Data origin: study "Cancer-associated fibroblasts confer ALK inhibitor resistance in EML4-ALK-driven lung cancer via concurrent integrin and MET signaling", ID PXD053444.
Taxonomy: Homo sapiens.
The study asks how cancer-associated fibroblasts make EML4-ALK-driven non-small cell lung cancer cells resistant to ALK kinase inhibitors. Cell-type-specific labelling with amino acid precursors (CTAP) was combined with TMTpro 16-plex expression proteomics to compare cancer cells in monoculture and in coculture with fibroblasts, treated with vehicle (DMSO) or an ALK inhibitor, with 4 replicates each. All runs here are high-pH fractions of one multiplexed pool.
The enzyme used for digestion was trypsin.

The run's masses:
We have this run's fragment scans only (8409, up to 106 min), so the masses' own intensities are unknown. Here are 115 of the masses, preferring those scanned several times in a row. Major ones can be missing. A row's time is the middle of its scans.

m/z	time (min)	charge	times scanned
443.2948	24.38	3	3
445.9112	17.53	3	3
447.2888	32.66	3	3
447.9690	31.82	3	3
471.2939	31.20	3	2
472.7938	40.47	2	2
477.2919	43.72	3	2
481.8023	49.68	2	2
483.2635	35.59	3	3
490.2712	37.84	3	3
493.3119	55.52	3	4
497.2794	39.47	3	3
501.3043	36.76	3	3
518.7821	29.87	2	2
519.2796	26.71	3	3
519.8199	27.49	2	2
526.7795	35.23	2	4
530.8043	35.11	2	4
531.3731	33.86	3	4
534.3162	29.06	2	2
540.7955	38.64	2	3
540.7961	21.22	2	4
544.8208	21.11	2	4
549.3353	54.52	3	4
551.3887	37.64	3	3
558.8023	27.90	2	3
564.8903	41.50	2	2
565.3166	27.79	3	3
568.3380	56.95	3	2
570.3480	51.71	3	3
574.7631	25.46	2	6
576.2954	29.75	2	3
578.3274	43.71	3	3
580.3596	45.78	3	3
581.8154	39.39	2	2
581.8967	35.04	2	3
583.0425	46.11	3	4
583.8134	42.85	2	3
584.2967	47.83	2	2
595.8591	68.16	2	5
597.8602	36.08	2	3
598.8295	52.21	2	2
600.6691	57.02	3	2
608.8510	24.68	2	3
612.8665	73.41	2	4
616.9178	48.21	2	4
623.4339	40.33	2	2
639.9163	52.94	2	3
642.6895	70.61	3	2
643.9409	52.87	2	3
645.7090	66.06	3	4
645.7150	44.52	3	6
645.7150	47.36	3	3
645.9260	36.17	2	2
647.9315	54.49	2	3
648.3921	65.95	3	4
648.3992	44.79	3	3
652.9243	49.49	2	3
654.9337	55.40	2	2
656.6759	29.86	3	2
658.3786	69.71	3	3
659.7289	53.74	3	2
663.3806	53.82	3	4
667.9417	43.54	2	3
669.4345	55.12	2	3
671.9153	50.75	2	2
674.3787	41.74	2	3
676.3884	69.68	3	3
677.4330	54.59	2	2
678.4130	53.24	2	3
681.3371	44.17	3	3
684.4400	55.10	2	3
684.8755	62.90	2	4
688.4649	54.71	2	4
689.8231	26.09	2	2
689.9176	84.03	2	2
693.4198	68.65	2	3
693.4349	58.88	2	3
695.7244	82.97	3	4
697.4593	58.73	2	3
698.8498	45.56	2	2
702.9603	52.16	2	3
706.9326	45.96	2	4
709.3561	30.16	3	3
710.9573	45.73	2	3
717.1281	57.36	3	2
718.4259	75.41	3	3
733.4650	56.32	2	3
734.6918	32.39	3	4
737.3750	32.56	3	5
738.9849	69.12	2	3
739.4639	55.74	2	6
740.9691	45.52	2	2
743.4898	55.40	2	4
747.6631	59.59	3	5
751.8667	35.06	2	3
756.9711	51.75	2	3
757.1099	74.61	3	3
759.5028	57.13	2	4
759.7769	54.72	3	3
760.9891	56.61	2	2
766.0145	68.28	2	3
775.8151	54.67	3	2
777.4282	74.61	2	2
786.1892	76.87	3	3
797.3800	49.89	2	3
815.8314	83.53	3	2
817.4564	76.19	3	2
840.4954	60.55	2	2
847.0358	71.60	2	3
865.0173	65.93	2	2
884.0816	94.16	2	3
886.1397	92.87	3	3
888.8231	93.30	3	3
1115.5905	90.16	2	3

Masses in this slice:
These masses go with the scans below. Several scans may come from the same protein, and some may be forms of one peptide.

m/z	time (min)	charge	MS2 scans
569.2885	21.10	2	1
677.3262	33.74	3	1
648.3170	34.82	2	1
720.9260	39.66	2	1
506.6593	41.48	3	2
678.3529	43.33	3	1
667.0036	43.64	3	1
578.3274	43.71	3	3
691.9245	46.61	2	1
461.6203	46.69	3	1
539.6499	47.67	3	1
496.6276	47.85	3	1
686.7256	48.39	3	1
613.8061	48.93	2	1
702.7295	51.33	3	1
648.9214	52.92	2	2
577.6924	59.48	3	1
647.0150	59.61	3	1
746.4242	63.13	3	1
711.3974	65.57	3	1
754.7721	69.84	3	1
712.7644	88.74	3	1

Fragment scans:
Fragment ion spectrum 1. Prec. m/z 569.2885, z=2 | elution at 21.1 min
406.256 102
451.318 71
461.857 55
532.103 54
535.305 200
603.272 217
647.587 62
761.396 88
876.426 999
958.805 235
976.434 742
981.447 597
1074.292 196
Ranking:
  (tmtpro)-TEPEDSR 95%
Peak identities:
m/z 603.272: y5
m/z 406.256: b1
m/z 535.305: b2
m/z 761.396: b4
m/z 876.426: b5

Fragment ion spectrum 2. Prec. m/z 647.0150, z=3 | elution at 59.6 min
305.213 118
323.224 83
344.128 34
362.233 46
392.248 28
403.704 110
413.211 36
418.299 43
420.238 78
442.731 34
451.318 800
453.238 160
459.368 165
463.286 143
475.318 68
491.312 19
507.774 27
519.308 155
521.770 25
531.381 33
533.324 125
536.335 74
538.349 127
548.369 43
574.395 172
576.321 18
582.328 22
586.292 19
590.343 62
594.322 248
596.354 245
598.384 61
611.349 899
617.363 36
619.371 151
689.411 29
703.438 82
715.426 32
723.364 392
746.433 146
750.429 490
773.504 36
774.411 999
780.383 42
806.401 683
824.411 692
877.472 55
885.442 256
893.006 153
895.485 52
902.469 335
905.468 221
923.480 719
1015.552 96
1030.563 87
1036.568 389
Ranking:
  (tmtpro)-SAMETVLQYC(cam)K(tmtpro) via the M+1 peak 99%
Peak identities:
m/z 451.318: y1
m/z 611.349: y2
m/z 774.411: y3
m/z 902.469: y4
m/z 1015.552: y5
m/z 392.248: b1
m/z 463.286: b2
m/z 594.322: b3
m/z 723.364: b4
m/z 824.411: b5
m/z 923.480: b6
m/z 1036.568: b7
m/z 885.442: y4-NH3
m/z 806.401: b5-H2O
m/z 905.468: b6-H2O
m/z 895.485: a6
m/z 305.213: whole tag

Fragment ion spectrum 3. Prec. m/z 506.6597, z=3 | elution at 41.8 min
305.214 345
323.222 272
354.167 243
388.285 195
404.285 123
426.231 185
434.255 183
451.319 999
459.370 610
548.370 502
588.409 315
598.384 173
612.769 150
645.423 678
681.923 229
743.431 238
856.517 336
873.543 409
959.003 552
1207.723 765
Ranking:
  (tmtpro)-ERLGLPPK(tmtpro) 99%
Peak identities:
m/z 451.319: y1
m/z 548.370: y2
m/z 645.423: y3
m/z 434.255: b1
m/z 873.543: b5
m/z 743.431: b4-NH3
m/z 856.517: b5-NH3
m/z 305.214: whole tag

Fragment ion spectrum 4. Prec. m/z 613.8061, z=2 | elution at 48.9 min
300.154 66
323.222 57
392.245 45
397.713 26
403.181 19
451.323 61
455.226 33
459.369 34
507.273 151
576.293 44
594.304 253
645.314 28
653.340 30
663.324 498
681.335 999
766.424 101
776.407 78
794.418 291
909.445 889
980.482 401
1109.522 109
Ranking:
  (tmtpro)-SDSSLDAEV 99%
Peak identities:
m/z 392.245: b1
m/z 507.273: b2
m/z 594.304: b3
m/z 681.335: b4
m/z 794.418: b5
m/z 909.445: b6
m/z 980.482: b7
m/z 1109.522: b8
m/z 300.154: y3-H2O
m/z 576.293: b3-H2O
m/z 663.324: b4-H2O
m/z 776.407: b5-H2O
m/z 653.340: a4
m/z 766.424: a5
m/z 403.181: DSSL internal

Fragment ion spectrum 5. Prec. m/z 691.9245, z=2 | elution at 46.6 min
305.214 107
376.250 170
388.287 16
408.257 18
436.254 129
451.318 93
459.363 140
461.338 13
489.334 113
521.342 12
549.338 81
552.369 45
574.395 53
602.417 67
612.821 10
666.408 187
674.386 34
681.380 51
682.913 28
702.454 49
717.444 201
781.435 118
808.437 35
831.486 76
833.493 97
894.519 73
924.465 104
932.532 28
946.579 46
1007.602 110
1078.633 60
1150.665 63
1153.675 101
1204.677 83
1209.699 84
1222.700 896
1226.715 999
Ranking:
  (tmtpro)-ALLDNTK(tmtpro) 99%
Peak identities:
m/z 451.318: y1
m/z 552.369: y2
m/z 666.408: y3
m/z 781.435: y4
m/z 894.519: y5
m/z 1007.602: y6
m/z 376.250: b1
m/z 489.334: b2
m/z 602.417: b3
m/z 717.444: b4
m/z 831.486: b5
m/z 932.532: b6
m/z 461.338: a2
m/z 305.214: whole tag

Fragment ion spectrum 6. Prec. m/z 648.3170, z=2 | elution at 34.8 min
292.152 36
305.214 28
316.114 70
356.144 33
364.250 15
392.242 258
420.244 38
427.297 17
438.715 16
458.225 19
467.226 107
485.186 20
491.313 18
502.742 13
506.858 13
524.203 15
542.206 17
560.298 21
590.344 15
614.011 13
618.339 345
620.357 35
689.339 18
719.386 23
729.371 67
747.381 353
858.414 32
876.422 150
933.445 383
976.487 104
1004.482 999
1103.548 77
Ranking:
  (tmtpro)-SPEEEGAVSS 99%
Peak identities:
m/z 292.152: y3
m/z 392.242: b1
m/z 618.339: b3
m/z 747.381: b4
m/z 876.422: b5
m/z 933.445: b6
m/z 1004.482: b7
m/z 1103.548: b8
m/z 729.371: b4-H2O
m/z 858.414: b5-H2O
m/z 364.250: a1
m/z 590.344: a3
m/z 719.386: a4
m/z 976.487: a7
m/z 316.114: EEG internal
m/z 356.144: PEE internal
m/z 485.186: PEEE internal
m/z 542.206: PEEEG internal
m/z 305.214: whole tag

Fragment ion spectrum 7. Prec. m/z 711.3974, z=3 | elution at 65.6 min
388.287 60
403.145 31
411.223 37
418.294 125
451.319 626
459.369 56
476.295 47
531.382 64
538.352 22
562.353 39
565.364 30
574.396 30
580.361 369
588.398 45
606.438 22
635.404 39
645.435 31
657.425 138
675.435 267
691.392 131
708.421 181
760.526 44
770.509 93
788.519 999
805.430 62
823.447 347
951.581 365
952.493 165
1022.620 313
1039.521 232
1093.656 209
Ranking:
  (tmtpro)-ILGSLYAASEDQEK(tmtpro) 99%
Peak identities:
m/z 451.319: y1
m/z 580.361: y2
m/z 708.421: y3
m/z 823.447: y4
m/z 952.493: y5
m/z 1039.521: y6
m/z 418.294: b1
m/z 531.382: b2
m/z 588.398: b3
m/z 675.435: b4
m/z 788.519: b5
m/z 951.581: b6
m/z 1022.620: b7
m/z 1093.656: b8
m/z 562.353: y2-H2O
m/z 691.392: y3-NH3
m/z 805.430: y4-H2O
m/z 657.425: b4-H2O
m/z 770.509: b5-H2O
m/z 760.526: a5
m/z 403.145: ASED internal

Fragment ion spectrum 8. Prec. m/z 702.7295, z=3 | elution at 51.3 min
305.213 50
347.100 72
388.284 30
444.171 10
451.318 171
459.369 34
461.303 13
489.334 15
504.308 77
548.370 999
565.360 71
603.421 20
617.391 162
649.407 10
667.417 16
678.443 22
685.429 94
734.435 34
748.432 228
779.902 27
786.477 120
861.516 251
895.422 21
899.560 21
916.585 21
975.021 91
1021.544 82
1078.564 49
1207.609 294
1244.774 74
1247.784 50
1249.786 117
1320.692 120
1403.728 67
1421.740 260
Ranking:
  (tmtpro)-AQIMLC(cam)GEITHPK(tmtpro) 99%
Peak identities:
m/z 451.318: y1
m/z 548.370: y2
m/z 685.429: y3
m/z 786.477: y4
m/z 899.560: y5
m/z 504.308: b2
m/z 617.391: b3
m/z 748.432: b4
m/z 861.516: b5
m/z 1021.544: b6
m/z 1078.564: b7
m/z 1207.609: b8
m/z 1320.692: b9
m/z 1421.740: b10
m/z 779.902: b11 2+
m/z 667.417: y3-H2O
m/z 1403.728: b10-H2O
m/z 347.100: C(cam)GE internal
m/z 305.213: whole tag

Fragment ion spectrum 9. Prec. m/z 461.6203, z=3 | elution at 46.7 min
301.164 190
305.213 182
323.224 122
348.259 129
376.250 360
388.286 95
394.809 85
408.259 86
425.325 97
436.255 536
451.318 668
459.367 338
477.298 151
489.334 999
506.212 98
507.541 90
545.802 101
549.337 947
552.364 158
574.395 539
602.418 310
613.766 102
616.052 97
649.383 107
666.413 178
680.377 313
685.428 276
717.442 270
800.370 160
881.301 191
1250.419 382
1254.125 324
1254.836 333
The same neutral mass as scan 5, at another charge and at about the same time. The peaks in common include that scan's b1, b2, b3, b4, y1, y2 and y3.
Ranking:
  (tmtpro)-ALLDNTK(tmtpro) 99%
Peak identities:
m/z 451.318: y1
m/z 552.364: y2
m/z 666.413: y3
m/z 376.250: b1
m/z 489.334: b2
m/z 602.418: b3
m/z 717.442: b4
m/z 649.383: y3-NH3
m/z 348.259: a1
m/z 305.213: whole tag

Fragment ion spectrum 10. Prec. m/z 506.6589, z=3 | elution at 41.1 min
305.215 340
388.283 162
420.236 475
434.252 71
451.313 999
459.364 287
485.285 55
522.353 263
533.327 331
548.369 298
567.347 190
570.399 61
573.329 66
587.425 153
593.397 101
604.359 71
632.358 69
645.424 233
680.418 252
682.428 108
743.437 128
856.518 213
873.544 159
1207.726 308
The same precursor as scan 3. Recurring here: scan 3's b1, b5, y1, y2 and y3.
Ranking:
  (tmtpro)-ERLGLPPK(tmtpro) 98%
Peak identities:
m/z 451.313: y1
m/z 548.369: y2
m/z 645.424: y3
m/z 434.252: b1
m/z 873.544: b5
m/z 573.329: b2-NH3
m/z 743.437: b4-NH3
m/z 856.518: b5-NH3
m/z 305.215: whole tag

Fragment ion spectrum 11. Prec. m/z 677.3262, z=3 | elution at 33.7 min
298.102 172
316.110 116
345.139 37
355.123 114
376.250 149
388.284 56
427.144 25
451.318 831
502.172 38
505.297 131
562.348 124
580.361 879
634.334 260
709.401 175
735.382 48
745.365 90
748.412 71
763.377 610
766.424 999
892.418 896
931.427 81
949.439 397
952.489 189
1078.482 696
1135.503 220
Ranking:
  (tmtpro)-AEEEEGEGEGEEK(tmtpro) 99%
Peak identities:
m/z 451.318: y1
m/z 580.361: y2
m/z 709.401: y3
m/z 766.424: y4
m/z 952.489: y6
m/z 376.250: b1
m/z 505.297: b2
m/z 634.334: b3
m/z 763.377: b4
m/z 892.418: b5
m/z 949.439: b6
m/z 1078.482: b7
m/z 1135.503: b8
m/z 562.348: y2-H2O
m/z 748.412: y4-H2O
m/z 745.365: b4-H2O
m/z 931.427: b6-H2O
m/z 735.382: a4
m/z 298.102: EEG-H2O internal
m/z 316.110: EEG internal

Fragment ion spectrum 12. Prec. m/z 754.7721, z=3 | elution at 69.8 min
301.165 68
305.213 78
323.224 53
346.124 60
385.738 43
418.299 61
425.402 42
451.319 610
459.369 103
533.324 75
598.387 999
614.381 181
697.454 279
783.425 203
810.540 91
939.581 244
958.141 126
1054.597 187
Ranking:
  (tmtpro)-LDRTFAVTDELVFK(tmtpro) 99%
Peak identities:
m/z 451.319: y1
m/z 598.387: y2
m/z 697.454: y3
m/z 810.540: y4
m/z 939.581: y5
m/z 1054.597: y6
m/z 418.299: b1
m/z 533.324: b2
m/z 783.425: b11 2+
m/z 346.124: TDE internal
m/z 305.213: whole tag

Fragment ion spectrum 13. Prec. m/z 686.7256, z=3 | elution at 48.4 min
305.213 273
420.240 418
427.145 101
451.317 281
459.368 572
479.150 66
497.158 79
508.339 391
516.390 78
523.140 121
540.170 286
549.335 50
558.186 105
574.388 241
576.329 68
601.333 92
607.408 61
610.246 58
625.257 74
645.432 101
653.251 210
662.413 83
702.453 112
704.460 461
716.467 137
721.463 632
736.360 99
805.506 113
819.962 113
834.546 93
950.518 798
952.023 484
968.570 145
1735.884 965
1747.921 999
Ranking:
  (tmtpro)-DGVC(cam)VRVYTPVGK(tmtpro) 99%
Peak identities:
m/z 451.317: y1
m/z 508.339: y2
m/z 607.408: y3
m/z 704.460: y4
m/z 805.506: y5
m/z 968.570: y6
m/z 819.962: y12 2+
m/z 420.240: b1
m/z 576.329: b3
m/z 736.360: b4
m/z 305.213: whole tag

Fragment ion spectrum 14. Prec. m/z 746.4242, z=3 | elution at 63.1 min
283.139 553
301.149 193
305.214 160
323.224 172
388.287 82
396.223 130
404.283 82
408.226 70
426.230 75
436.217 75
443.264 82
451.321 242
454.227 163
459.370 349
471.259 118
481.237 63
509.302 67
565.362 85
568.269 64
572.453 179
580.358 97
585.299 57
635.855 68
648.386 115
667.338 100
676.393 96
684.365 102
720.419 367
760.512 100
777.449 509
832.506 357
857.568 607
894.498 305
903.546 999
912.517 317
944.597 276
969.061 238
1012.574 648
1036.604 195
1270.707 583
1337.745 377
Ranking:
  NVSLGNVLAVAYATQREK(tmtpro) 99%
Peak identities:
m/z 451.321: y1
m/z 580.358: y2
m/z 1036.604: y6
m/z 1270.707: y8
m/z 635.855: y8 2+
m/z 777.449: y11 2+
m/z 912.517: y14 2+
m/z 969.061: y15 2+
m/z 1012.574: y16 2+
m/z 301.149: b3
m/z 471.259: b5
m/z 585.299: b6
m/z 684.365: b7
m/z 676.393: y9-H2O 2+
m/z 283.139: b3-H2O
m/z 396.223: b4-H2O
m/z 454.227: b5-NH3
m/z 568.269: b6-NH3
m/z 667.338: b7-NH3
m/z 305.214: whole tag

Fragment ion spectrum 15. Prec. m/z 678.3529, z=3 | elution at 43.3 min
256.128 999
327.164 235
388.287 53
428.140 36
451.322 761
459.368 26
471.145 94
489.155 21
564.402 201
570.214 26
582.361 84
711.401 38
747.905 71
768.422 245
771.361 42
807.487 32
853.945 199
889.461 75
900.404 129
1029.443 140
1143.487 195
Ranking:
  (ac)-AAAAPDSRVSEEENLK(tmtpro) 90%
Peak identities:
m/z 451.322: y1
m/z 564.402: y2
m/z 807.487: y4
m/z 747.905: y10 2+
m/z 853.945: y12 2+
m/z 889.461: y13 2+
m/z 256.128: b3
m/z 327.164: b4

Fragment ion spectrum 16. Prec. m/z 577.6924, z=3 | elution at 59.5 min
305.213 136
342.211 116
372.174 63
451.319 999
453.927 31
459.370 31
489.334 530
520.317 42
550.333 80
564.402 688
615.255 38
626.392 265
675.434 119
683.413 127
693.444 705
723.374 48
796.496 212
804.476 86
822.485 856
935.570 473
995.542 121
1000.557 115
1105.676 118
Ranking:
  (tmtpro)-LAHGLLEELK(tmtpro) 99%
Peak identities:
m/z 451.319: y1
m/z 564.402: y2
m/z 693.444: y3
m/z 822.485: y4
m/z 935.570: y5
m/z 1105.676: y7
m/z 489.334: b2
m/z 626.392: b3
m/z 683.413: b4
m/z 342.211: b4 2+
m/z 796.496: b5
m/z 675.434: y3-H2O
m/z 804.476: y4-H2O
m/z 372.174: LEE internal
m/z 305.213: whole tag

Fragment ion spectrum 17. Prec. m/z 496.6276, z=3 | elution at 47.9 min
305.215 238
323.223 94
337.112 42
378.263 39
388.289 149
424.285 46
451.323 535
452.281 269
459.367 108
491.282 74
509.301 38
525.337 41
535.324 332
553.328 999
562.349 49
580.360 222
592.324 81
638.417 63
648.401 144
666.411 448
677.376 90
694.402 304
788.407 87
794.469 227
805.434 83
Ranking:
  (tmtpro)-FTIQNEK(tmtpro) 99%
Peak identities:
m/z 451.323: y1
m/z 580.360: y2
m/z 694.402: y3
m/z 452.281: b1
m/z 553.328: b2
m/z 666.411: b3
m/z 794.469: b4
m/z 562.349: y2-H2O
m/z 677.376: y3-NH3
m/z 805.434: y4-NH3
m/z 648.401: b3-H2O
m/z 424.285: a1
m/z 525.337: a2
m/z 638.417: a3
m/z 305.215: whole tag

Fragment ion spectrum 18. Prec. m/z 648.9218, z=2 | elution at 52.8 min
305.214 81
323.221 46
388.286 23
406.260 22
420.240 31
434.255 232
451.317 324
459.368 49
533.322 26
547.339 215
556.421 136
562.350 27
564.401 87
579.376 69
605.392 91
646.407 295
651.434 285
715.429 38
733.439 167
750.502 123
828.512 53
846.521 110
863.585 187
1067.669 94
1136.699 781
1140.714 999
Ranking:
  (tmtpro)-ELVILLRH 35%
  something else 65%
Peak identities:
m/z 651.434: y5
m/z 750.502: y6
m/z 863.585: y7
m/z 434.255: b1
m/z 547.339: b2
m/z 646.407: b3
m/z 406.260: a1
m/z 305.214: whole tag

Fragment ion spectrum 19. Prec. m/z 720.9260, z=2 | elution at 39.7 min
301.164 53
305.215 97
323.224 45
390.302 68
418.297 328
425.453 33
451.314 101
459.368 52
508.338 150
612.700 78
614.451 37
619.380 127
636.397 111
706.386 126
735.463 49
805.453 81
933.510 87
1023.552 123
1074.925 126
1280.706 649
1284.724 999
Ranking:
  (tmtpro)-IC(cam)QVQGK(tmtpro) 99%
Peak identities:
m/z 451.314: y1
m/z 508.338: y2
m/z 636.397: y3
m/z 735.463: y4
m/z 1023.552: y6
m/z 418.297: b1
m/z 706.386: b3
m/z 805.453: b4
m/z 933.510: b5
m/z 390.302: a1
m/z 305.215: whole tag

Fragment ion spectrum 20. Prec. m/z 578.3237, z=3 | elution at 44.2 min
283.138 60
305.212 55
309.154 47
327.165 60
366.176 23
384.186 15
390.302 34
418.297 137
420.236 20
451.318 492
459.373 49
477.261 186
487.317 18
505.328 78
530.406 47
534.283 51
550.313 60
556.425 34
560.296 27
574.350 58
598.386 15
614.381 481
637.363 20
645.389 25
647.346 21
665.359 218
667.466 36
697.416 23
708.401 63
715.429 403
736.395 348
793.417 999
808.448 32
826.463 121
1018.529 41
Ranking:
  (tmtpro)-ISC(cam)AGPQTYK(tmtpro) 99%
Peak identities:
m/z 451.318: y1
m/z 614.381: y2
m/z 715.429: y3
m/z 418.297: b1
m/z 505.328: b2
m/z 665.359: b3
m/z 736.395: b4
m/z 793.417: b5
m/z 1018.529: b7
m/z 697.416: y3-H2O
m/z 826.463: y4-NH3
m/z 487.317: b2-H2O
m/z 647.346: b3-H2O
m/z 390.302: a1
m/z 637.363: a3
m/z 708.401: a4
m/z 283.138: GPQ internal
m/z 309.154: PQT-H2O internal
m/z 327.165: PQT internal
m/z 384.186: GPQT internal
m/z 305.212: whole tag

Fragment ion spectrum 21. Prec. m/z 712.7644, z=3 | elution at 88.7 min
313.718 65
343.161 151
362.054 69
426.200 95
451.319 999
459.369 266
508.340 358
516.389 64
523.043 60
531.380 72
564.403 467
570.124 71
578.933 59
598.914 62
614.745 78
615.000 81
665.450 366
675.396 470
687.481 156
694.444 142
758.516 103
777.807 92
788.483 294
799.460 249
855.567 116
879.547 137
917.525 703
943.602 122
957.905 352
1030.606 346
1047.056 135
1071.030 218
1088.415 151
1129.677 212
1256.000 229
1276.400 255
Ranking:
  (tmtpro)-GEALLELVQDVTLK(tmtpro) 99%
Peak identities:
m/z 451.319: y1
m/z 564.403: y2
m/z 665.450: y3
m/z 879.547: y5
m/z 675.396: b4
m/z 788.483: b5
m/z 917.525: b6
m/z 1030.606: b7
m/z 1129.677: b8
m/z 343.161: VQD internal

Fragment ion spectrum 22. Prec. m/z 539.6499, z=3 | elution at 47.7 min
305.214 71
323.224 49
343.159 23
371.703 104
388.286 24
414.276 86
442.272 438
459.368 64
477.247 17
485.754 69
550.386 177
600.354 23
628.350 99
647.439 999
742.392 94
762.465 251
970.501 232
Ranking:
  (tmtpro)-HWNIDPVK(tmtpro) 99%
Peak identities:
m/z 550.386: y2
m/z 647.439: y3
m/z 762.465: y4
m/z 442.272: b1
m/z 628.350: b2
m/z 742.392: b3
m/z 371.703: b3 2+
m/z 970.501: b5
m/z 485.754: b5 2+
m/z 414.276: a1
m/z 600.354: a2
m/z 343.159: NID internal
m/z 305.214: whole tag

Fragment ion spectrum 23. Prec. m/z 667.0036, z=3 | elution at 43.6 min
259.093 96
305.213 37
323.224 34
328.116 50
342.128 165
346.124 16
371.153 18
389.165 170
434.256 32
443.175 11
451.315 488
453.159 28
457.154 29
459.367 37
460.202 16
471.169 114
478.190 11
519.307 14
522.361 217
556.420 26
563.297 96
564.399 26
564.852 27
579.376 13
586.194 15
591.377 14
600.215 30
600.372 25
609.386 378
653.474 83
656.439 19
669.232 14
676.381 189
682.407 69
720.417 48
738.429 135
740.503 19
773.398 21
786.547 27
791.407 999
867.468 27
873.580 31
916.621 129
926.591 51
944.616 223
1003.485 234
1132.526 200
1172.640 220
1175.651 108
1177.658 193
Ranking:
  (tmtpro)-EEIDPDEEESAK(tmtpro) 99%
Peak identities:
m/z 451.315: y1
m/z 609.386: y3
m/z 738.429: y4
m/z 867.468: y5
m/z 434.256: b1
m/z 563.297: b2
m/z 676.381: b3
m/z 791.407: b4
m/z 1003.485: b6
m/z 1132.526: b7
m/z 591.377: y3-H2O
m/z 720.417: y4-H2O
m/z 773.398: b4-H2O
m/z 259.093: EE internal
m/z 342.128: PDE internal
m/z 346.124: EES internal
m/z 457.154: DPDE internal
m/z 471.169: PDEE internal
m/z 600.215: PDEEE internal
m/z 305.213: whole tag

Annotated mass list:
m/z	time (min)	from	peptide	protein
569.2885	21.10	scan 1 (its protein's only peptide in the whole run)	(tmtpro)-TEPEDSR	NAB1 (rests on one peptide)
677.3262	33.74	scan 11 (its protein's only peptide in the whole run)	(tmtpro)-AEEEEGEGEGEEK(tmtpro)	SVIL (rests on one peptide)
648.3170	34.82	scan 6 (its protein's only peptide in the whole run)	(tmtpro)-SPEEEGAVSS	SRSF2 (rests on one peptide)
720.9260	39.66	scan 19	(tmtpro)-IC(cam)QVQGK(tmtpro)	PPP4R3A (or a close relative)
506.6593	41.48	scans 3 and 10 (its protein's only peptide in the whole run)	(tmtpro)-ERLGLPPK(tmtpro)	EIF4E (rests on one peptide)
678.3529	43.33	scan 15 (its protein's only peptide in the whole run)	(ac)-AAAAPDSRVSEEENLK(tmtpro)	RRP15 (rests on one peptide)
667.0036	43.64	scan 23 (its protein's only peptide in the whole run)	(tmtpro)-EEIDPDEEESAK(tmtpro)	BMS1 (rests on one peptide)
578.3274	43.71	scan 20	(tmtpro)-ISC(cam)AGPQTYK(tmtpro)	ZFR
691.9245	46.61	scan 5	(tmtpro)-ALLDNTK(tmtpro)	GCN1
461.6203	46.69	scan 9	(tmtpro)-ALLDNTK(tmtpro)	GCN1
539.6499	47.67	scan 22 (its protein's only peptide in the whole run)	(tmtpro)-HWNIDPVK(tmtpro)	B3GLCT (rests on one peptide)
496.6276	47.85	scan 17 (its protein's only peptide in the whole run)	(tmtpro)-FTIQNEK(tmtpro)	PLSCR1 (rests on one peptide)
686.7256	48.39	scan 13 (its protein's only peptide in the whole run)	(tmtpro)-DGVC(cam)VRVYTPVGK(tmtpro)	NPEPPS (rests on one peptide)
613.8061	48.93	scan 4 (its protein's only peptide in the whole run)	(tmtpro)-SDSSLDAEV	LAD1 (rests on one peptide)
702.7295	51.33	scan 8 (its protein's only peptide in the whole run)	(tmtpro)-AQIMLC(cam)GEITHPK(tmtpro)	SPATS2L (rests on one peptide)
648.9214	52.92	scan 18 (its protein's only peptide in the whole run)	(tmtpro)-ELVILLRH (only a guess)	GCC2, if the peptide is right (rests on one peptide)
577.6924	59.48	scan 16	(tmtpro)-LAHGLLEELK(tmtpro)	GCN1
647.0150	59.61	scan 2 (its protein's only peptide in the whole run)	(tmtpro)-SAMETVLQYC(cam)K(tmtpro) via the M+1 peak	SVIL (rests on one peptide)
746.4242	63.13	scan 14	NVSLGNVLAVAYATQREK(tmtpro)	DPP3
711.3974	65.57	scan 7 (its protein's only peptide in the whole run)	(tmtpro)-ILGSLYAASEDQEK(tmtpro)	CTR9 (rests on one peptide)
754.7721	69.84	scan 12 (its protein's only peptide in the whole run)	(tmtpro)-LDRTFAVTDELVFK(tmtpro)	CCDC22 (rests on one peptide)
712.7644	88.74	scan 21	(tmtpro)-GEALLELVQDVTLK(tmtpro)	SYNE1

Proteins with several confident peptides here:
- Scans 2 and 11: 2 peptides of Supervillin (SVIL, O95425). These scans cover residues 427-439 and 2082-2092 of its 2214 residues.
- Scans 5, 9 and 16: 2 peptides of Stalled ribosome sensor GCN1 (GCN1, Q92616). These scans cover residues 600-609 and 2596-2602 of its 2671 residues.